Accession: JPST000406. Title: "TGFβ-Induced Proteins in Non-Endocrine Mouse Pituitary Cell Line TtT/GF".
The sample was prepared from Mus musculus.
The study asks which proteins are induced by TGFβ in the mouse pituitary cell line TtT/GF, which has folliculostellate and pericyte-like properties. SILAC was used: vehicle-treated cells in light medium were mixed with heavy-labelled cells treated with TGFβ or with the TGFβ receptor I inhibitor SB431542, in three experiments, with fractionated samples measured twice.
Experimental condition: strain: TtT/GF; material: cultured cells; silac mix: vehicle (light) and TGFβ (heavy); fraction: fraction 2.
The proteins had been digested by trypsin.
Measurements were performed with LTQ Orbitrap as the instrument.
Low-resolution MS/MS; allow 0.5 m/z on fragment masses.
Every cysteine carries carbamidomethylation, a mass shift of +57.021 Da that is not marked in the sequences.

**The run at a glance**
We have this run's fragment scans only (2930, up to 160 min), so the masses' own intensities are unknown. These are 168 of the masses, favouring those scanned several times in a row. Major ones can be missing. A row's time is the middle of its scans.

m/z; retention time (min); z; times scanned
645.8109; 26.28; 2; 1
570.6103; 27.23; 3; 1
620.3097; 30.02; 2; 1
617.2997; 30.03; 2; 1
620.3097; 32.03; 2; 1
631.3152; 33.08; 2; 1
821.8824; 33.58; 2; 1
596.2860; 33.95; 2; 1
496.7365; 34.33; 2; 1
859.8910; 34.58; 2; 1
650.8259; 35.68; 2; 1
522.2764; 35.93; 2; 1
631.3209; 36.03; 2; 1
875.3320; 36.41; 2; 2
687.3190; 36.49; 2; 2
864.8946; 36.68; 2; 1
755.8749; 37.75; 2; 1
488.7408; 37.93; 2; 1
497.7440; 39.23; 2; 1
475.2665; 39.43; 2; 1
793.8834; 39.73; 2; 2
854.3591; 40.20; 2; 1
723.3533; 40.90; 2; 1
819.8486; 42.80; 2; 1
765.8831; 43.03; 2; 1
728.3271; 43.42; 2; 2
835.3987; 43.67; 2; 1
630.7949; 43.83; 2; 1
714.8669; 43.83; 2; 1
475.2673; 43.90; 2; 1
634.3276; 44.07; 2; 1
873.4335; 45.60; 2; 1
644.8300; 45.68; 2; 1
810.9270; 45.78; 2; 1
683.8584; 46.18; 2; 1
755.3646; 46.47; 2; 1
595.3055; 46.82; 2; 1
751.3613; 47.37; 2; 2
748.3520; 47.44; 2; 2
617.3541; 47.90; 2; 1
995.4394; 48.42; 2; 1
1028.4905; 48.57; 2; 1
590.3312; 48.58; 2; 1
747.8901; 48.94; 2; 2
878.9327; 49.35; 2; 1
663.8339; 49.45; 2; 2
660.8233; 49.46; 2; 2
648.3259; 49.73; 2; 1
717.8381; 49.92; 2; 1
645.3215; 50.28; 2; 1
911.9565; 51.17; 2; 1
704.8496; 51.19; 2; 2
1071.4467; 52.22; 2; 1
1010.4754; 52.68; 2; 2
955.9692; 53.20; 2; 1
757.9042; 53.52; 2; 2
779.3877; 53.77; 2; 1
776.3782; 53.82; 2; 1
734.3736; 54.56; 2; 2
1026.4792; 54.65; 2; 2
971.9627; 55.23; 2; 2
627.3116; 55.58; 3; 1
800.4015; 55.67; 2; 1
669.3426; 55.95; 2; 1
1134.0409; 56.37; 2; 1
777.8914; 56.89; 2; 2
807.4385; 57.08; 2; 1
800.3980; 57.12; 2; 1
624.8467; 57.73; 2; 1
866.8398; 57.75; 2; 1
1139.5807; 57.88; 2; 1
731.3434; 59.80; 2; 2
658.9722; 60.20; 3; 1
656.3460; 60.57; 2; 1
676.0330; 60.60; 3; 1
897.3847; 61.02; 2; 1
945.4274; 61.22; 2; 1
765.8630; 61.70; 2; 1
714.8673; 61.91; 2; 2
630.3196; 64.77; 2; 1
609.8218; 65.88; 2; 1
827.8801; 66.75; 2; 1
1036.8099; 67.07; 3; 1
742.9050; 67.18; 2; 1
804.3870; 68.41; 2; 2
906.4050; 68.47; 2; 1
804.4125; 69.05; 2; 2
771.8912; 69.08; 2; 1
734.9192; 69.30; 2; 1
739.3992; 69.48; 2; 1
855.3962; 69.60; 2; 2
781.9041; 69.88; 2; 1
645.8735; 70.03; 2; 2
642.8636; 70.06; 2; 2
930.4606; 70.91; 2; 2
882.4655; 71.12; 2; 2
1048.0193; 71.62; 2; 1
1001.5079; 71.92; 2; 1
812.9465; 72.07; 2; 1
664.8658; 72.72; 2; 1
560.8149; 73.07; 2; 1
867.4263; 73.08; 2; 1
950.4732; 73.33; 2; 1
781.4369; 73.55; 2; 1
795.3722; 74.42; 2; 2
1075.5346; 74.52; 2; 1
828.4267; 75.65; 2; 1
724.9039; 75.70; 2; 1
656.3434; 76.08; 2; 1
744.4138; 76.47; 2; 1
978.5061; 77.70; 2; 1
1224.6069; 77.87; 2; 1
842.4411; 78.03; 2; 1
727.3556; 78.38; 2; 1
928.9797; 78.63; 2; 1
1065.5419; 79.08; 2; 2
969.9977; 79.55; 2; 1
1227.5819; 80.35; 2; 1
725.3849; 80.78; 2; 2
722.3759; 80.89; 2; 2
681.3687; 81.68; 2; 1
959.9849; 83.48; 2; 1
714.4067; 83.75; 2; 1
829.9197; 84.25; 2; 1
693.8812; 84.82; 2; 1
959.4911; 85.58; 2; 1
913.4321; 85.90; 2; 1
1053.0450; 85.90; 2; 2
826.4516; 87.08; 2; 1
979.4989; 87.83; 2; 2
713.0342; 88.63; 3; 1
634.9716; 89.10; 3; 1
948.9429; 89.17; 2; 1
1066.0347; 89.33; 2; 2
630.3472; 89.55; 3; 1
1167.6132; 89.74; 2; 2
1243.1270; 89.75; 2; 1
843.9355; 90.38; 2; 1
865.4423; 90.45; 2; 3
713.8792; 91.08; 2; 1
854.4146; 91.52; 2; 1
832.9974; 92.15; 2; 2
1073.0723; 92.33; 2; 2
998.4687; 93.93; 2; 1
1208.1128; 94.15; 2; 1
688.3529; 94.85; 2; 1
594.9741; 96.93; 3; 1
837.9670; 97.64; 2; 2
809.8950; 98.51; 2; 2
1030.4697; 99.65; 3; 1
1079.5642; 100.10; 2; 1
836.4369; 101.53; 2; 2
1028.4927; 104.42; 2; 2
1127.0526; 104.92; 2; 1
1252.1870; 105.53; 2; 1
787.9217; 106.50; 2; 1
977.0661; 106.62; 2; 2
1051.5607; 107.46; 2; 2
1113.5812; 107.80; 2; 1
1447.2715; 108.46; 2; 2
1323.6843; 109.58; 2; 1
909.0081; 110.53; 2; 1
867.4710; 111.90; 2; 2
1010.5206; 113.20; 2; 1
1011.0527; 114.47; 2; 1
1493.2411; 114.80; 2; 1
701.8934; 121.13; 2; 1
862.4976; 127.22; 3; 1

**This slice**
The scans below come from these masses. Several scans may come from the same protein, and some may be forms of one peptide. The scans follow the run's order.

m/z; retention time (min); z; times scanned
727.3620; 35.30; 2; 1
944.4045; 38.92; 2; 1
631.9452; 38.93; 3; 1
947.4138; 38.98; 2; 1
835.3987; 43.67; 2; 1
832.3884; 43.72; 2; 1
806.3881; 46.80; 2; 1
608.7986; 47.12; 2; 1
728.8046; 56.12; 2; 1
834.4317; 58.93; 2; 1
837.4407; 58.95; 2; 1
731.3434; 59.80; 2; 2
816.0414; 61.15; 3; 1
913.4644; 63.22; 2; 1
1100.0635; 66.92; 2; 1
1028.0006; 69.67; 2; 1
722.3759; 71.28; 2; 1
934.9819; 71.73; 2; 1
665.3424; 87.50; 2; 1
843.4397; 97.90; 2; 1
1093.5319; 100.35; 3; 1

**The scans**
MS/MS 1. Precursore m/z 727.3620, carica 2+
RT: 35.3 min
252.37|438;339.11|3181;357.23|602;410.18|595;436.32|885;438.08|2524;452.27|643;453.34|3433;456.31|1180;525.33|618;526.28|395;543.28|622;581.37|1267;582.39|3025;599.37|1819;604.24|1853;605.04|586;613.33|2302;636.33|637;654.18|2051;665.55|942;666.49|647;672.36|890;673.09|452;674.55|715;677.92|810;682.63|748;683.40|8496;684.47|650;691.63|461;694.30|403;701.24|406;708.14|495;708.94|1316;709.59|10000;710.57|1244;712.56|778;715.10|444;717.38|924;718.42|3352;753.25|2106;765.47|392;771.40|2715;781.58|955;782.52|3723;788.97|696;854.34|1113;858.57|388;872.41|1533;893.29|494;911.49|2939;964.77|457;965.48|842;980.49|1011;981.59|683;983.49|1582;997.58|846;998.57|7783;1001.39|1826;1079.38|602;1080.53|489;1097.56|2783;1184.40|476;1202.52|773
Peak annotations:
* 252.37 = y2
* 339.11 = y3 or b3-H2O
* 357.23 = b3
* 436.32 = y4-NH3
* 453.34 = y4
* 456.31 = b4
* 525.33 = b5-H2O
* 543.28 = b5
* 582.39 = y5
* 613.33 = y11(2+)
* 672.36 = b6
* 683.40 = y6
* 684.47 = y6 isotope
* 718.42 = parent-H2O(2+)
* 765.47 = y7-NH3
* 771.40 = b7
* 782.52 = y7
* 872.41 = b8
* 911.49 = y8
* 980.49 = y9-H2O
* 983.49 = b9-H2O
* 998.57 = y9
* 1001.39 = b9
* 1097.56 = y10 or b10-H2O
* 1202.52 = b11
Candidate: EVQVSEVTENSAR(+6.02) (confidence 99%)
Source protein: Collagen alpha-3(VI) chain (Col6a3, E9PWQ3)

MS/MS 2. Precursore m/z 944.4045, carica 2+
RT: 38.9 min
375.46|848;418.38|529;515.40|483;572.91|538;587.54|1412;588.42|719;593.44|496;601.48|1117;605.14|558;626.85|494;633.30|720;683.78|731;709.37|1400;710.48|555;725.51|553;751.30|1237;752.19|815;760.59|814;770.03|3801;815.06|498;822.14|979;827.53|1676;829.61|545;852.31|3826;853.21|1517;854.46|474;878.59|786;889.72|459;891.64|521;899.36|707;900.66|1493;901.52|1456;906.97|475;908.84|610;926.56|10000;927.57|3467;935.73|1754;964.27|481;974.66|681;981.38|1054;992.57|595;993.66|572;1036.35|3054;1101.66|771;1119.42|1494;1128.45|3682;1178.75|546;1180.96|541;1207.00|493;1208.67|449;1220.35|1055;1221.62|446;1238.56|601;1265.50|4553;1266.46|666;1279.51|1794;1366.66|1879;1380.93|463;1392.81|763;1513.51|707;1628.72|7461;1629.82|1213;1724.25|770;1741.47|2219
Peak annotations:
* 605.14 = b6-H2O
* 683.78 = y11(2+)
* 751.30 = y6
* 770.03 = y13(2+)
* 827.53 = y14(2+)
* 852.31 = y7
* 853.21 = y7 isotope
* 908.84 = y15(2+)
* 964.27 = y8-NH3
* 981.38 = y8
* 1036.35 = b9
* 1119.42 = b10-H2O
* 1128.45 = y9
* 1220.35 = b11-H2O
* 1238.56 = b11
* 1265.50 = y10
* 1266.46 = y10 isotope
* 1366.66 = y11
* 1513.51 = b13
* 1628.72 = b14
* 1629.82 = b14 isotope
Candidate: AYDATTHFETTCDDIK (confidence 99%)
Source protein: Rab GDP dissociation inhibitor beta (Gdi2, Q61598)

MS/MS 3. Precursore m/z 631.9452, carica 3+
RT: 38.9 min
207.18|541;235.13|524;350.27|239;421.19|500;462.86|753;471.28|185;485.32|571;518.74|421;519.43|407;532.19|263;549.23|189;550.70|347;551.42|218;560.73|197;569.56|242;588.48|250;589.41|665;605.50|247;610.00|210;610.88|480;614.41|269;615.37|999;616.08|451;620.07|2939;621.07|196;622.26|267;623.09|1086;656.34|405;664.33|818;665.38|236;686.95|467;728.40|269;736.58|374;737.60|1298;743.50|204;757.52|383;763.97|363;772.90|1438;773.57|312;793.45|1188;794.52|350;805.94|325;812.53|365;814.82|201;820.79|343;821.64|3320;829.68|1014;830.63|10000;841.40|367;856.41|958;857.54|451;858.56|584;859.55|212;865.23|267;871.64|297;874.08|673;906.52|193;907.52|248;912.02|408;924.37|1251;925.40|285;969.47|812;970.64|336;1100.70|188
Against scan 2, the neutral mass is about 6.02 Da heavier. Shifted by that mass, divided by the ion's charge: scan 2's y7 to 858.56, y11(2+) to 686.95, y13(2+) to 772.90, y14(2+) to 830.63, y15(2+) to 912.02.
Peak annotations:
* 207.18 = a2
* 235.13 = b2
* 350.27 = b3
* 421.19 = b4
* 518.74 = b9(2+)
* 620.07 = b11(2+)
* 623.09 = b6
* 656.34 = y5
* 686.95 = y11(2+)
* 737.60 = y12(2+)
* 772.90 = y13(2+)
* 814.82 = b14(2+)
* 821.64 = y14-H2O(2+)
* 830.63 = y14(2+)
* 841.40 = y7-NH3
* 858.56 = y7
* 859.55 = y7 isotope
* 907.52 = b8
* 912.02 = y15(2+)
* 969.47 = y8-H2O
* 970.64 = y8-H2O isotope
Candidate: AYDATTHFETTCDDIK(+6.02) (confidence 99%)
Source protein: Rab GDP dissociation inhibitor beta (Gdi2, Q61598)

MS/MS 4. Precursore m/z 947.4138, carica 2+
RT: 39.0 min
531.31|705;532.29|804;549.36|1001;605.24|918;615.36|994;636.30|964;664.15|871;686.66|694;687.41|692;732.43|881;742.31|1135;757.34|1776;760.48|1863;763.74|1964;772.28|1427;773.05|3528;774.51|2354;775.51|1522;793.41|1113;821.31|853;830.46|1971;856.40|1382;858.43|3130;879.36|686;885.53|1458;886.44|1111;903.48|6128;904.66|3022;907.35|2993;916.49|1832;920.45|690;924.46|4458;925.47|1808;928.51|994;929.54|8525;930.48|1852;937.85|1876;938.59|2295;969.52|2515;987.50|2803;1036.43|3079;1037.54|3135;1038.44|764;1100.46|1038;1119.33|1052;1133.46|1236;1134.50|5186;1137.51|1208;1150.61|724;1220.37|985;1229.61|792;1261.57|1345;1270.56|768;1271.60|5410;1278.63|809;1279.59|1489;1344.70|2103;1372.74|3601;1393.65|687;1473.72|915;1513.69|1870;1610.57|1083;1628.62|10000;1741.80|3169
The same neutral mass as scan 3, in a different charge state and at about the same time. Shared peaks include scan 3's b8, y7, y11(2+), y13(2+) and y14(2+).
Peak annotations:
* 605.24 = b6-H2O
* 636.30 = y10(2+)
* 686.66 = y11(2+)
* 732.43 = a7
* 742.31 = b7-H2O
* 757.34 = y6
* 760.48 = b7
* 773.05 = y13(2+)
* 830.46 = y14(2+)
* 858.43 = y7
* 879.36 = a8
* 907.35 = b8
* 938.59 = parent-H2O(2+)
* 969.52 = y8-H2O
* 987.50 = y8
* 1036.43 = b9
* 1134.50 = y9
* 1137.51 = b10
* 1271.60 = y10
* 1372.74 = y11
* 1473.72 = y12
* 1513.69 = b13
* 1610.57 = b14-H2O
* 1628.62 = b14
* 1741.80 = b15
Candidate: AYDATTHFETTCDDIK(+6.02) (confidence 99%)
Source protein: Rab GDP dissociation inhibitor beta (Gdi2, Q61598)

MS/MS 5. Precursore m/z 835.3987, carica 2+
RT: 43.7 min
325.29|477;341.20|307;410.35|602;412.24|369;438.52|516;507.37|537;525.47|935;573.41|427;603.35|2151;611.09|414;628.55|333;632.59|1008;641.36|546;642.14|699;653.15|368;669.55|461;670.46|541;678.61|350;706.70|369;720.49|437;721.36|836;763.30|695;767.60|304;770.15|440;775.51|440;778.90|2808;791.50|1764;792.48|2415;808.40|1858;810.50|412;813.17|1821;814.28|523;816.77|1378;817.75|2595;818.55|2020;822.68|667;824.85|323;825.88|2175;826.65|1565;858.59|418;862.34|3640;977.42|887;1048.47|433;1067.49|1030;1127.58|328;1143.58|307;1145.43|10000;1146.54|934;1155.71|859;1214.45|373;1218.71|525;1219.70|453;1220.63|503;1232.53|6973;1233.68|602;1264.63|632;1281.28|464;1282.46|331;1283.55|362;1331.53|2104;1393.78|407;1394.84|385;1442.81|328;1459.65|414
Peak annotations:
* 341.20 = y2
* 410.35 = a4
* 507.37 = b5-H2O
* 573.41 = y10(2+)
* 603.35 = y4
* 721.36 = y13-H2O(2+)
* 778.90 = y14(2+)
* 791.50 = b8-NH3
* 808.40 = b8
* 862.34 = y7
* 977.42 = y8
* 1048.47 = y9
* 1067.49 = b11
* 1127.58 = y10-H2O
* 1145.43 = y10
* 1146.54 = y10 isotope
* 1214.45 = y11-H2O
* 1232.53 = y11
* 1233.68 = y11 isotope
* 1331.53 = y12
* 1459.65 = y13
Candidate: LPQVSPADSGDYVCR(+6.02) (confidence 99%)
Source protein: a variant or close relative of Basement membrane-specific heparan sulfate proteoglycan core protein (Hspg2, Q05793)

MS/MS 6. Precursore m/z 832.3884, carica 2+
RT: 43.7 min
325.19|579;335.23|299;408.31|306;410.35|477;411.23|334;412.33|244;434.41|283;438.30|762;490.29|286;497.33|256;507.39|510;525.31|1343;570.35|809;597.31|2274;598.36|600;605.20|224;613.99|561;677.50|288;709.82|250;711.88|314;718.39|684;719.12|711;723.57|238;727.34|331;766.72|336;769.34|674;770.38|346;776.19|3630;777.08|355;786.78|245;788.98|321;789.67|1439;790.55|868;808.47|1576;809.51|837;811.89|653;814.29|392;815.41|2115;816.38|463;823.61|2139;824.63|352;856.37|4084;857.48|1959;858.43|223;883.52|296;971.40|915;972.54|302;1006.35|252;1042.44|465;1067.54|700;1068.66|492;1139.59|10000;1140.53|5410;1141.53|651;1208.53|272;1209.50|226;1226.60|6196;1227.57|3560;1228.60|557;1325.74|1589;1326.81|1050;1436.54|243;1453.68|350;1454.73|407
Against scan 5, this peptide measures about 6.02 Da lighter. Recurring here: that scan's b8 and b11. Shifted by that mass: that scan's y2 to 335.23, y4 to 597.31, y7 to 856.37, y8 to 971.40, y9 to 1042.44.
Peak annotations:
* 335.23 = y2
* 410.35 = a4
* 438.30 = b4
* 497.33 = a5
* 507.39 = b5-H2O
* 525.31 = b5
* 570.35 = y10(2+)
* 597.31 = y4
* 598.36 = y4 isotope
* 727.34 = y13(2+)
* 769.34 = y6
* 770.38 = y6 isotope
* 776.19 = y14(2+)
* 808.47 = b8
* 809.51 = b8 isotope
* 823.61 = parent-H2O(2+)
* 856.37 = y7
* 857.48 = y7 isotope
* 971.40 = y8
* 972.54 = y8 isotope
* 1042.44 = y9
* 1067.54 = b11
* 1068.66 = b11 isotope
* 1139.59 = y10
* 1140.53 = y10 isotope
* 1208.53 = y11-H2O
* 1226.60 = y11
* 1227.57 = y11 isotope
* 1325.74 = y12
* 1326.81 = y12 isotope
* 1436.54 = y13-NH3
* 1453.68 = y13
Candidate: LPQVSPADSGDYVCR (confidence 99%)
Source protein: a variant or close relative of Basement membrane-specific heparan sulfate proteoglycan core protein (Hspg2, Q05793)

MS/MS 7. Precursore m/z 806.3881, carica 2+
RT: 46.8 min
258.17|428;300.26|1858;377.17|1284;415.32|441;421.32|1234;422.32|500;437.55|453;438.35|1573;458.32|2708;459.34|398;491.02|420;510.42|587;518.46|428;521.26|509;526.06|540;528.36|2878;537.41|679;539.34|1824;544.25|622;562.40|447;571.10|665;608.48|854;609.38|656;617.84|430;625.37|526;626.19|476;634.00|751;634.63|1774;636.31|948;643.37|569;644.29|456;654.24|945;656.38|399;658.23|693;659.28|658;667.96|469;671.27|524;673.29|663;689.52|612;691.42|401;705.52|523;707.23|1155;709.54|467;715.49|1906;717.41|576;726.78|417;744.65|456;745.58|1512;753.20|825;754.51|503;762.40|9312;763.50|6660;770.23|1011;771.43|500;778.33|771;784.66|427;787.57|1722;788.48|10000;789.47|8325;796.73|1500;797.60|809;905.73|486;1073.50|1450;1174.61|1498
Peak annotations:
* 421.32 = y3-NH3
* 438.35 = y3
* 539.34 = y4
* 636.31 = b5
* 691.42 = y6-H2O
* 707.23 = b6
* 709.54 = y6
* 788.48 = b7-H2O or y7-H2O
* 1073.50 = b10
* 1174.61 = b11
Candidate: VYEEDAVPGLTPCR(+6.02) (confidence 40%)
Source protein: Cytochrome b-c1 complex subunit 1, mitochondrial (Uqcrc1, Q9CZ13), if the peptide is right

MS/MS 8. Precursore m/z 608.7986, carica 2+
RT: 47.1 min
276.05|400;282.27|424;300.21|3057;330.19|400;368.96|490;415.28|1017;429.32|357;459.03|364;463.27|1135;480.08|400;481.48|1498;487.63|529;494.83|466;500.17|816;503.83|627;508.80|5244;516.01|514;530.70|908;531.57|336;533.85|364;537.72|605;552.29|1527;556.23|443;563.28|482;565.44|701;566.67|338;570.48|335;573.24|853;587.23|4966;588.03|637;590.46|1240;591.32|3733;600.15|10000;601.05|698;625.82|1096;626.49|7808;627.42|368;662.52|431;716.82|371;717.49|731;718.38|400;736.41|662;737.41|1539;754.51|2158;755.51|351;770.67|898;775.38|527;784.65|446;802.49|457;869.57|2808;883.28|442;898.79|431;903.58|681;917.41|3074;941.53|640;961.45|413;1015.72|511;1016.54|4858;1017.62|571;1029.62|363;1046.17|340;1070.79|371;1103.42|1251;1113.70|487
Peak annotations:
* 282.27 = y2-H2O
* 300.21 = y2
* 330.19 = b3-H2O
* 415.28 = y3
* 463.27 = b4
* 508.80 = y8(2+)
* 552.29 = y9(2+)
* 563.28 = a5
* 573.24 = b5-H2O
* 591.32 = b5
* 600.15 = parent-H2O(2+)
* 626.49 = y5
* 627.42 = y5 isotope
* 736.41 = y6-H2O
* 737.41 = y6-NH3
* 754.51 = y6
* 755.51 = y6 isotope
* 802.49 = b7
* 869.57 = y7
* 917.41 = b8
* 1016.54 = y8
* 1017.62 = y8 isotope
* 1103.42 = y9
Candidate: LSFDQPNDFK(+6.02) (confidence 99%)
Source protein: Basement membrane-specific heparan sulfate proteoglycan core protein (Hspg2, Q05793)

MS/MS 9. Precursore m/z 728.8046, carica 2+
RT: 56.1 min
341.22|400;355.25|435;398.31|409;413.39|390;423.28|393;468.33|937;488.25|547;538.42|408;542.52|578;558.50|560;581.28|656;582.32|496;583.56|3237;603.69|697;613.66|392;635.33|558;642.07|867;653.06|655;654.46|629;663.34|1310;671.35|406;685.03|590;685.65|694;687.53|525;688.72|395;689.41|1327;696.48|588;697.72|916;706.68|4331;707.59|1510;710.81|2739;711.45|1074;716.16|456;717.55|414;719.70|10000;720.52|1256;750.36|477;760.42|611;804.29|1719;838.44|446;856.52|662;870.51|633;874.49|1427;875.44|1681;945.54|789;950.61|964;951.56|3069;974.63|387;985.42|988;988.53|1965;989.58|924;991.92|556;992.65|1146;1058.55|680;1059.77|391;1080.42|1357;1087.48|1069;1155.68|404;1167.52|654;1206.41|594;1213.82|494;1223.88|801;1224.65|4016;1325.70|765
Peak annotations:
* 413.39 = y3
* 488.25 = b5-H2O
* 542.52 = y4
* 635.33 = b6-H2O
* 663.34 = y11(2+)
* 671.35 = y5-H2O
* 689.41 = y5
* 719.70 = parent-H2O(2+)
* 750.36 = b7-H2O
* 804.29 = y6
* 951.56 = y7
* 1080.42 = y8
* 1167.52 = y9
* 1224.65 = y10
* 1325.70 = y11
Candidate: MTGSEFDFEEMK(+6.02) (confidence 99%)
Source protein: Rab GDP dissociation inhibitor beta (Gdi2, Q61598)

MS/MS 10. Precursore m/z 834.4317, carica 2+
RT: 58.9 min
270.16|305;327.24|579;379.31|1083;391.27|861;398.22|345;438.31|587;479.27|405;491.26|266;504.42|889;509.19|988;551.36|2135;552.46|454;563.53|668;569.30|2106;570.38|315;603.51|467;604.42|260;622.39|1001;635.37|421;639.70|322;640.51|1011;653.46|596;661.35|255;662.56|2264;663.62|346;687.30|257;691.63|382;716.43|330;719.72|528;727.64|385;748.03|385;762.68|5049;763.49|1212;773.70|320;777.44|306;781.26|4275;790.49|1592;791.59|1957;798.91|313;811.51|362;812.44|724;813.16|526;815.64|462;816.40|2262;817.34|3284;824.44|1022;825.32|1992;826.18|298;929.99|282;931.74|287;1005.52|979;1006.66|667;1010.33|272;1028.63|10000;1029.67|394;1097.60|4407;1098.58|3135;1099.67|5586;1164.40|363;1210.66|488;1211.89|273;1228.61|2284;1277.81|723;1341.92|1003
Peak annotations:
* 327.24 = b4
* 391.27 = y3
* 504.42 = y4
* 551.36 = b6-H2O
* 552.46 = b6-H2O isotope
* 569.30 = b6
* 570.38 = b6 isotope
* 603.51 = y5
* 622.39 = b7-H2O
* 640.51 = b7
* 662.56 = y12-H2O(2+)
* 716.43 = y6
* 812.44 = y7-H2O
* 825.32 = parent-H2O(2+)
* 1028.63 = y9
* 1029.67 = y9 isotope
* 1099.67 = y10
* 1210.66 = y11-H2O
* 1228.61 = y11
* 1277.81 = b13
* 1341.92 = y12
Candidate: GPGDLEAPTNLVISER (confidence 99%)
Source protein: Collagen alpha-1(XII) chain (Col12a1, Q60847)

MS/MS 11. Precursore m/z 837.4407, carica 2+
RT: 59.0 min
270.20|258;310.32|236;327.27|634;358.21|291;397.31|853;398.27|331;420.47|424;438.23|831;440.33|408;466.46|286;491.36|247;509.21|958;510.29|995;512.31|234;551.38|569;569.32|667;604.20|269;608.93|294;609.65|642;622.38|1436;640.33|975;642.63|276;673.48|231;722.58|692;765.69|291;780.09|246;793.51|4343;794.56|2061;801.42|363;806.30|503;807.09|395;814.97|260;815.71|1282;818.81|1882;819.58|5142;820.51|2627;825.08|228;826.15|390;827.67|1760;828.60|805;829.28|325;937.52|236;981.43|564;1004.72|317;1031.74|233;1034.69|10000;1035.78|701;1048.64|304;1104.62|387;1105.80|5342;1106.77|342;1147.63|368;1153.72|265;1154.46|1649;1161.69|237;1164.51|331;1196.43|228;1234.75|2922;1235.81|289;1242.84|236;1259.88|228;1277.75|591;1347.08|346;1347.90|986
Relative to scan 10, the neutral mass is about 6.02 Da heavier. Recurring here: scan 10's b4, b6, b7 and b13. Shifted by that mass: that scan's y3 to 397.31, y4 to 510.29, y6 to 722.58, y9 to 1034.69, y10 to 1105.80.
Peak annotations:
* 310.32 = y2
* 327.27 = b4
* 397.31 = y3
* 440.33 = b5
* 510.29 = y4
* 551.38 = b6-H2O
* 569.32 = b6
* 622.38 = b7-H2O
* 640.33 = b7
* 722.58 = y6
* 819.58 = y7-NH3
* 1034.69 = y9
* 1035.78 = y9 isotope
* 1048.64 = b11-NH3
* 1105.80 = y10
* 1106.77 = y10 isotope
* 1147.63 = b12-NH3
* 1234.75 = y11
* 1235.81 = y11 isotope
* 1259.88 = b13-H2O
* 1277.75 = b13
* 1347.90 = y12
Candidate: GPGDLEAPTNLVISER(+6.02) (confidence 99%)
Source protein: Collagen alpha-1(XII) chain (Col12a1, Q60847)

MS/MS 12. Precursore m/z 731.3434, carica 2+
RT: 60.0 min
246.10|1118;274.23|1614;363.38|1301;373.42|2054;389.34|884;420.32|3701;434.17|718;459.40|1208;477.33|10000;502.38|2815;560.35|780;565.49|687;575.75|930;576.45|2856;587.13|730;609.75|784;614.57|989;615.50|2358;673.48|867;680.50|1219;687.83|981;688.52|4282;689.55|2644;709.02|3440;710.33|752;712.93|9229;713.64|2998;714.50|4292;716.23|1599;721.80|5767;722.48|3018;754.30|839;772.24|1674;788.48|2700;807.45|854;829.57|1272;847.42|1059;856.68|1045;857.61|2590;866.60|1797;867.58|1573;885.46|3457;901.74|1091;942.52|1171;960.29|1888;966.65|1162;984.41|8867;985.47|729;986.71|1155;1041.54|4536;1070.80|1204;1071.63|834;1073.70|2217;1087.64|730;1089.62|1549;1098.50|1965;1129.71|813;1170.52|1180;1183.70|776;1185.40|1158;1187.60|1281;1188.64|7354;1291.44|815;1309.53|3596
Peak annotations:
* 274.23 = b2
* 373.42 = y3
* 389.34 = b3
* 502.38 = y4
* 615.50 = y5
* 722.48 = parent-H2O(2+)
* 847.42 = b7
* 857.61 = y7
* 942.52 = b8-H2O
* 986.71 = y8
* 1073.70 = y9
* 1089.62 = b9
* 1188.64 = y10
* 1309.53 = b11
Candidate: SWDSEEILEGYK(+6.02) (confidence 99%)
Source protein: Asparagine--tRNA ligase, cytoplasmic (Nars1, Q8BP47)

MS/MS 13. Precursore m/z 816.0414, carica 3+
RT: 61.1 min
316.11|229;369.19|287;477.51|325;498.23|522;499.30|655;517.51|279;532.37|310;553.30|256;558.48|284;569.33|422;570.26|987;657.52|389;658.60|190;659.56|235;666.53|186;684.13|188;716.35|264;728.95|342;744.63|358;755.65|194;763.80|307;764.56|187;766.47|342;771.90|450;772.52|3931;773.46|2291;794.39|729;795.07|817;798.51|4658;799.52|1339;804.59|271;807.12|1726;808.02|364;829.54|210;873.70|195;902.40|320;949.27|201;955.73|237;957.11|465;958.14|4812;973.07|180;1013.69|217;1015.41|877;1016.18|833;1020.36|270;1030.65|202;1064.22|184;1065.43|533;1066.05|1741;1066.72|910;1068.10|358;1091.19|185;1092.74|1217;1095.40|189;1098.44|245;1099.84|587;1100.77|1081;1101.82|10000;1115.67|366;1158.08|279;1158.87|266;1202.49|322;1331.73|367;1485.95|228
Peak annotations:
* 316.11 = b3
* 532.37 = b5
* 558.48 = y10(2+)
* 569.33 = y5
* 716.35 = y6
* 772.52 = y21(3+)
* 794.39 = y14(2+)
* 902.40 = y8
* 958.14 = y17(2+)
* 1015.41 = y18(2+)
* 1066.05 = y19(2+)
* 1092.74 = y20-H2O(2+)
* 1098.44 = y10-NH3
* 1101.82 = y20(2+)
* 1115.67 = y10
* 1158.08 = y21(2+)
Candidate: MIATDPDDTHAYNVADFESLSK(+6.02) (confidence 99%)
Source protein: Collagen alpha-1(XII) chain (Col12a1, Q60847)

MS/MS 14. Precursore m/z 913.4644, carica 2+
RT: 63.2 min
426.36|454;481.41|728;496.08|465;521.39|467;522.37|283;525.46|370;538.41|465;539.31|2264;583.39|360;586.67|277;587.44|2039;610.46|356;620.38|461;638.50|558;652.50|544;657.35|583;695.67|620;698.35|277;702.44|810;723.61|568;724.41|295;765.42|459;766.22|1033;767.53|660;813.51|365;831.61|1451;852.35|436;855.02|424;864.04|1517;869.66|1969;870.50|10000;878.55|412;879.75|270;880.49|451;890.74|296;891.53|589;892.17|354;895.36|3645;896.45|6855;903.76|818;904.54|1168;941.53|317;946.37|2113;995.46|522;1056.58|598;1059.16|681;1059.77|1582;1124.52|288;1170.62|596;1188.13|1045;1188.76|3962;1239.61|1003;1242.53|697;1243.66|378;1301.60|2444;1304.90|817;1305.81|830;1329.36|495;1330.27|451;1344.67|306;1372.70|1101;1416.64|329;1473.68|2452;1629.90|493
Peak annotations:
* 426.36 = a5
* 525.46 = b6
* 587.44 = y5
* 610.46 = a7
* 620.38 = b7-H2O
* 638.50 = b7
* 702.44 = y6
* 767.53 = b8
* 813.51 = y7-H2O
* 831.61 = y7
* 864.04 = y16(2+)
* 880.49 = b9
* 904.54 = parent-H2O(2+)
* 946.37 = y8
* 995.46 = b10
* 1059.77 = y9
* 1124.52 = b11
* 1170.62 = y10-H2O
* 1188.76 = y10
* 1239.61 = b12
* 1301.60 = y11
* 1372.70 = y12
* 1473.68 = y13
* 1629.90 = y15
Candidate: VPGVTAIELDEDTGTFR(+6.02) (confidence 99%)
Source protein: RNA-binding protein FXR1 (Fxr1, Q61584)

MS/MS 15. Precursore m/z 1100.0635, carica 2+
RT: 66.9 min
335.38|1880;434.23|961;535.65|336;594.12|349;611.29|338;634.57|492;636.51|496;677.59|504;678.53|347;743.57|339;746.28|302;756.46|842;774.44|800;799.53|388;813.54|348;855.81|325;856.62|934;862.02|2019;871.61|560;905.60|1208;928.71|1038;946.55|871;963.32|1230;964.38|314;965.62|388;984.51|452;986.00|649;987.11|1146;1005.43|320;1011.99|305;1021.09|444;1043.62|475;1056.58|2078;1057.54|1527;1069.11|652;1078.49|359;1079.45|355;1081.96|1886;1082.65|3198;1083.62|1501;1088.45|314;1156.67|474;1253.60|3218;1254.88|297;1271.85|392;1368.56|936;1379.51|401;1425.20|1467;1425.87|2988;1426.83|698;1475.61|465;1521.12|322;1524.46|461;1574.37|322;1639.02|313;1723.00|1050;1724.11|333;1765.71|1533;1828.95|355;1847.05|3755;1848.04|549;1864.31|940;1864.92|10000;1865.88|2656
Peak annotations:
* 335.38 = y3
* 434.23 = y4
* 636.51 = y6
* 756.46 = b7-H2O
* 774.44 = b7
* 799.53 = y7
* 862.02 = y16(2+)
* 905.60 = y17(2+)
* 928.71 = y8 or b9-H2O
* 946.55 = b9
* 987.11 = y18(2+)
* 1253.60 = y11
* 1271.85 = b12
* 1368.56 = y12
* 1425.87 = y13
* 1426.83 = y13 isotope
* 1723.00 = y16
* 1724.11 = y16 isotope
* 1765.71 = b16
* 1847.05 = b17-H2O
* 1848.04 = b17-H2O isotope
* 1864.92 = b17
* 1865.88 = b17 isotope
Candidate: IIYSPTVGDPIDEYTTVPGR(+6.02) (confidence 99%)
Source protein: Collagen alpha-1(XII) chain (Col12a1, Q60847)

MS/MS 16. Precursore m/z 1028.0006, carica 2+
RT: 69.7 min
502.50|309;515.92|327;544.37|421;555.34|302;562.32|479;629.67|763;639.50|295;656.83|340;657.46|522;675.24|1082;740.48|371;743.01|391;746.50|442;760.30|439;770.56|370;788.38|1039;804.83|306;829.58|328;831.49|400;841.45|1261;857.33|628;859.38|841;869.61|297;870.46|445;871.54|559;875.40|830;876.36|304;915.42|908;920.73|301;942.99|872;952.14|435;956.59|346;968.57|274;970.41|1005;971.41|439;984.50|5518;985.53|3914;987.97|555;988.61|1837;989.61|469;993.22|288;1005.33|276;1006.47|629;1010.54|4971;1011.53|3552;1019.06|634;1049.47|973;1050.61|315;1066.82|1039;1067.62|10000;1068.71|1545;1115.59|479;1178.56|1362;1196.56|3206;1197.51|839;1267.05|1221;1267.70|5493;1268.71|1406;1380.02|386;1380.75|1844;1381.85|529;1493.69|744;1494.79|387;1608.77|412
Peak annotations:
* 544.37 = b5-H2O
* 562.32 = b5
* 639.50 = y5
* 657.46 = b6-H2O
* 675.24 = b6
* 740.48 = y6
* 760.30 = a7
* 770.56 = b7-H2O
* 788.38 = b7
* 831.49 = a8
* 841.45 = y7 or b8-H2O
* 859.38 = b8
* 869.61 = y15(2+)
* 942.99 = y16(2+) or b17-H2O(2+)
* 970.41 = y8
* 971.41 = y8 isotope
* 988.61 = b9
* 989.61 = b9 isotope
* 1019.06 = parent-H2O(2+)
* 1049.47 = y9-H2O
* 1067.62 = y9
* 1068.71 = y9 isotope
* 1178.56 = y10-H2O
* 1196.56 = y10
* 1197.51 = y10 isotope
* 1267.70 = y11
* 1268.71 = y11 isotope
* 1380.75 = y12
* 1381.85 = y12 isotope
* 1493.69 = y13
* 1494.79 = y13 isotope
* 1608.77 = y14
Candidate: LGFEDLIAEPETTHSFDK(+6.02) (confidence 99%)
Source protein: Caveolin-2 (Cav2, Q9WVC3)

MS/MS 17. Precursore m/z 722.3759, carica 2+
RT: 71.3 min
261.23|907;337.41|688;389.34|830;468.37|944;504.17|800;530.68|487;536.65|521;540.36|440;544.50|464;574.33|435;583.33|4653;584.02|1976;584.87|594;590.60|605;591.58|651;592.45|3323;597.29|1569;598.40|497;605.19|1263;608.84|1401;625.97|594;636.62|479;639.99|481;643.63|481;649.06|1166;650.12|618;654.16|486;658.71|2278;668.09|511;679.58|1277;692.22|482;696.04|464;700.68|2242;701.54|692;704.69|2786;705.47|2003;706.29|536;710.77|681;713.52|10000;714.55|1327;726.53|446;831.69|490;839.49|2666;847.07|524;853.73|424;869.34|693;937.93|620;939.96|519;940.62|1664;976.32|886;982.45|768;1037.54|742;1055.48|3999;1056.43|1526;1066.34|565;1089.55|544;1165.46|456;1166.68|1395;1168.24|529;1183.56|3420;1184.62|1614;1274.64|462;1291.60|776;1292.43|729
Peak annotations:
* 261.23 = b2
* 337.41 = y3
* 389.34 = b3
* 468.37 = y4
* 504.17 = b4
* 583.33 = y10-H2O(2+)
* 592.45 = y10(2+)
* 597.29 = y5
* 598.40 = y5 isotope
* 605.19 = b5
* 649.06 = y11(2+)
* 713.52 = parent-H2O(2+)
* 726.53 = y6
* 839.49 = y7
* 940.62 = y8
* 976.32 = b8
* 1037.54 = y9-H2O
* 1055.48 = y9
* 1056.43 = y9 isotope
* 1089.55 = b9-H2O
* 1165.46 = y10-H2O
* 1166.68 = y10-NH3
* 1183.56 = y10
* 1184.62 = y10 isotope
* 1274.64 = b11-NH3
* 1291.60 = b11
* 1292.43 = b11 isotope
Candidate: FLQDTIEEMALK(+6.02) (confidence 99%)
Source protein: Mitochondrial proton/calcium exchanger protein (Letm1, Q9Z2I0)

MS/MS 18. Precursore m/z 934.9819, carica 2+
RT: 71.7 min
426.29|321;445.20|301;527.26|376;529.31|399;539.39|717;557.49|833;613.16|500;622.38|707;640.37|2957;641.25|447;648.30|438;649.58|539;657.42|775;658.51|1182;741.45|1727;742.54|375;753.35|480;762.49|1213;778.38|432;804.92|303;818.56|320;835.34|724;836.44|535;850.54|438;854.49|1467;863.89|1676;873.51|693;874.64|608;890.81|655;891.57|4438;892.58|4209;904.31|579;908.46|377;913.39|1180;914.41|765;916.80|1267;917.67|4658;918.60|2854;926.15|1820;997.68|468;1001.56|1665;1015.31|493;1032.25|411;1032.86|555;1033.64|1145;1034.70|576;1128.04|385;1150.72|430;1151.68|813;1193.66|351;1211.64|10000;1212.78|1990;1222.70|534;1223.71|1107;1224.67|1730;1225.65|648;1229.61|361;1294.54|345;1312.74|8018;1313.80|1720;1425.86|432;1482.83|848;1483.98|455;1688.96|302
Peak annotations:
* 426.29 = b5-H2O
* 529.31 = a6
* 539.39 = b6-H2O
* 557.49 = b6
* 622.38 = y5-H2O
* 640.37 = y5 or b7-H2O
* 658.51 = b7
* 741.45 = y6
* 742.54 = y6 isotope
* 850.54 = b9-H2O
* 854.49 = y7
* 926.15 = parent-H2O(2+)
* 997.68 = b10-H2O
* 1001.56 = y8
* 1193.66 = y10-H2O
* 1211.64 = y10
* 1212.78 = y10 isotope
* 1229.61 = b12
* 1312.74 = y11
* 1313.80 = y11 isotope
* 1425.86 = y12
* 1482.83 = y13
* 1483.98 = y13 isotope
* 1688.96 = b16
Candidate: LSDAGITPLFLTSQEDR(+6.02) (confidence 99%)
Source protein: Collagen alpha-3(VI) chain (Col6a3, E9PWQ3)

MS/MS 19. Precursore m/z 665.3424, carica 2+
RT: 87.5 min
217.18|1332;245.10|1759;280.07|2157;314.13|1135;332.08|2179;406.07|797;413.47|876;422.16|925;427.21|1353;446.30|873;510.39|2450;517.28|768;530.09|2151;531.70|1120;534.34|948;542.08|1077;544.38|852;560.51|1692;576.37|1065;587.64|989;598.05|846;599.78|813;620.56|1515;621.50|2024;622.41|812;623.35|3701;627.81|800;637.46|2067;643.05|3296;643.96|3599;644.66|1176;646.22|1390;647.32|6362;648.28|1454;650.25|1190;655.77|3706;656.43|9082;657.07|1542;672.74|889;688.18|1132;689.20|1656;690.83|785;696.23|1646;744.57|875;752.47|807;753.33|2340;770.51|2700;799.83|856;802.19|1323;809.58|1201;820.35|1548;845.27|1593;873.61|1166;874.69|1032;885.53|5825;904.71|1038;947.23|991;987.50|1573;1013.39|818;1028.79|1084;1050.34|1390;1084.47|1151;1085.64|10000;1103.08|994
Peak annotations:
* 217.18 = a2
* 245.10 = b2
* 280.07 = y2
* 314.13 = b3-H2O
* 332.08 = b3
* 427.21 = b4-H2O
* 510.39 = y4
* 623.35 = y5
* 656.43 = parent-H2O(2+)
* 752.47 = y6-H2O
* 770.51 = y6
* 820.35 = b7
* 885.53 = y7
* 1050.34 = b9
* 1085.64 = y9
Candidate: MLSLDFLDDVR(+6.02) (confidence 99%)
Source protein: Signal peptidase complex catalytic subunit SEC11A (Sec11a, Q9R0P6)

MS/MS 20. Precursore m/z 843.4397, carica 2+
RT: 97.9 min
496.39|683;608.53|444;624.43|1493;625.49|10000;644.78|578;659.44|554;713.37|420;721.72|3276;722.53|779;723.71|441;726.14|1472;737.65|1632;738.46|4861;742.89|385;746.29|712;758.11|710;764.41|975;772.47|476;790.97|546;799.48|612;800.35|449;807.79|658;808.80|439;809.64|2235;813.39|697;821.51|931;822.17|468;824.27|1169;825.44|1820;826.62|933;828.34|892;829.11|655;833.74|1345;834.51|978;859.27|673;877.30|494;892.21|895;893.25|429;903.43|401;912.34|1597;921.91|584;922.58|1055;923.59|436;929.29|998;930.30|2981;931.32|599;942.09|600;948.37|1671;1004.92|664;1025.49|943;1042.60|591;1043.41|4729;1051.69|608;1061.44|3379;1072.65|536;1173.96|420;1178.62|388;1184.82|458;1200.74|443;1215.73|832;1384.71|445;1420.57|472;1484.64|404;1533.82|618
Peak annotations:
* 625.49 = y5
* 738.46 = y6
* 746.29 = b7-H2O
* 764.41 = b7
* 809.64 = y7
* 859.27 = b8-H2O
* 877.30 = b8
* 922.58 = y8
* 923.59 = y8 isotope
* 930.30 = b9-H2O
* 931.32 = b9-H2O isotope
* 948.37 = b9
* 1043.41 = b10-H2O
* 1051.69 = y9
* 1061.44 = b10
* 1384.71 = y12
* 1420.57 = b13
* 1533.82 = b14
Candidate: TSISDMELALPDFLK(+6.02) (confidence 99%)
Source protein: Cartilage-associated protein (Crtap, Q9CYD3)

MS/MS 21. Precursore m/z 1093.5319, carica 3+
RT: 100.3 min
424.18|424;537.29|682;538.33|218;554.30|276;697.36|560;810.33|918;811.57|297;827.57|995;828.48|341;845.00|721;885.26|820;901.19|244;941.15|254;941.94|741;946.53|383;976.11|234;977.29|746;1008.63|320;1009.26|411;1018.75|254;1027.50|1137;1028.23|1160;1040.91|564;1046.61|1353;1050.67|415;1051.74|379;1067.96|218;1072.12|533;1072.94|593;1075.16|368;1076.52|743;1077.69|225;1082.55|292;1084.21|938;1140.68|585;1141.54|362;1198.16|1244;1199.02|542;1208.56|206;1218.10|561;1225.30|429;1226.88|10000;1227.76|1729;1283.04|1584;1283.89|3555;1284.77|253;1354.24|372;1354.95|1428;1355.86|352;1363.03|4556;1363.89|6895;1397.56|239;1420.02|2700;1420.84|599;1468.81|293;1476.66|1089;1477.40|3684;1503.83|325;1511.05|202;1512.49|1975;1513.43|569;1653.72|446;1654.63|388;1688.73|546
Peak annotations:
* 424.18 = b5-NH3
* 537.29 = b6-NH3
* 538.33 = b6-NH3 isotope
* 554.30 = b6
* 697.36 = b7-NH3
* 810.33 = b8-NH3
* 827.57 = y15(2+) or b8
* 885.26 = y16(2+)
* 946.53 = y8
* 977.29 = y18(2+)
* 1027.50 = y19(2+)
* 1046.61 = y29(3+)
* 1084.21 = y20(2+)
* 1140.68 = y21(2+)
* 1198.16 = y22(2+)
* 1226.88 = y23(2+)
* 1283.04 = y24(2+)
* 1354.95 = y25-NH3(2+)
* 1363.03 = y25(2+)
* 1397.56 = b14
* 1420.02 = y26(2+)
* 1476.66 = y27(2+)
* 1512.49 = y28(2+)
* 1653.72 = y15
* 1654.63 = y15 isotope
Candidate: AAIANLCIGDLITAIDGEDTSSMTHLEAQNK(+6.02) (confidence 99%)
Source protein: PDZ and LIM domain protein 1 (Pdlim1, O70400)

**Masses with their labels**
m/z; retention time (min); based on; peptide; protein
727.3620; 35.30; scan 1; EVQVSEVTENSAR(+6.02); Col6a3
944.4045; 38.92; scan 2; AYDATTHFETTCDDIK; Gdi2
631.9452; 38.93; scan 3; AYDATTHFETTCDDIK(+6.02); Gdi2
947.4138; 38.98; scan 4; AYDATTHFETTCDDIK(+6.02); Gdi2
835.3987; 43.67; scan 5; LPQVSPADSGDYVCR(+6.02); a variant or close relative of Hspg2
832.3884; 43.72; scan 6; LPQVSPADSGDYVCR; a variant or close relative of Hspg2
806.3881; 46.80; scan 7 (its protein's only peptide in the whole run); VYEEDAVPGLTPCR(+6.02) (only a guess); Uqcrc1, if the peptide is right (rests on one peptide)
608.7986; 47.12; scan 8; LSFDQPNDFK(+6.02); Hspg2
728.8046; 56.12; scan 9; MTGSEFDFEEMK(+6.02); Gdi2
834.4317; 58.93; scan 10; GPGDLEAPTNLVISER; Col12a1
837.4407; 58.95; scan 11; GPGDLEAPTNLVISER(+6.02); Col12a1
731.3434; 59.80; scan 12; SWDSEEILEGYK(+6.02); Nars1
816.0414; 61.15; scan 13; MIATDPDDTHAYNVADFESLSK(+6.02); Col12a1
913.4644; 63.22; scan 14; VPGVTAIELDEDTGTFR(+6.02); Fxr1
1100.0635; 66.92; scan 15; IIYSPTVGDPIDEYTTVPGR(+6.02); Col12a1
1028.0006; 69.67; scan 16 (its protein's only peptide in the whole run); LGFEDLIAEPETTHSFDK(+6.02); Cav2 (rests on one peptide)
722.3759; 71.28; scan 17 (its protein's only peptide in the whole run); FLQDTIEEMALK(+6.02); Letm1 (rests on one peptide)
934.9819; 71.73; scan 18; LSDAGITPLFLTSQEDR(+6.02); Col6a3
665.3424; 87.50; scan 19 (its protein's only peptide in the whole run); MLSLDFLDDVR(+6.02); Sec11a (rests on one peptide)
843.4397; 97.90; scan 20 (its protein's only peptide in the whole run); TSISDMELALPDFLK(+6.02); Crtap (rests on one peptide)
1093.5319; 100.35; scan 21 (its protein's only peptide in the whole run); AAIANLCIGDLITAIDGEDTSSMTHLEAQNK(+6.02); Pdlim1 (rests on one peptide)

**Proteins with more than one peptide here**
- Scans 1 and 18: 2 peptides of Collagen alpha-3(VI) chain (Col6a3, E9PWQ3). These scans cover residues 2530-2546 and 3110-3122 of its 3284 residues.
- Scans 2, 3, 4 and 9: 2 peptides of Rab GDP dissociation inhibitor beta (Gdi2, Q61598). These scans cover residues 403-418 and 424-435 of its 445 residues.
- Scans 5, 6 and 8: 2 peptides of Basement membrane-specific heparan sulfate proteoglycan core protein (Hspg2, Q05793) or of its close relatives.
- Scans 10, 11, 13 and 15: 3 peptides of Collagen alpha-1(XII) chain (Col12a1, Q60847). These scans cover residues 1345-1366, 1381-1396 and 2059-2078 of its 3120 residues.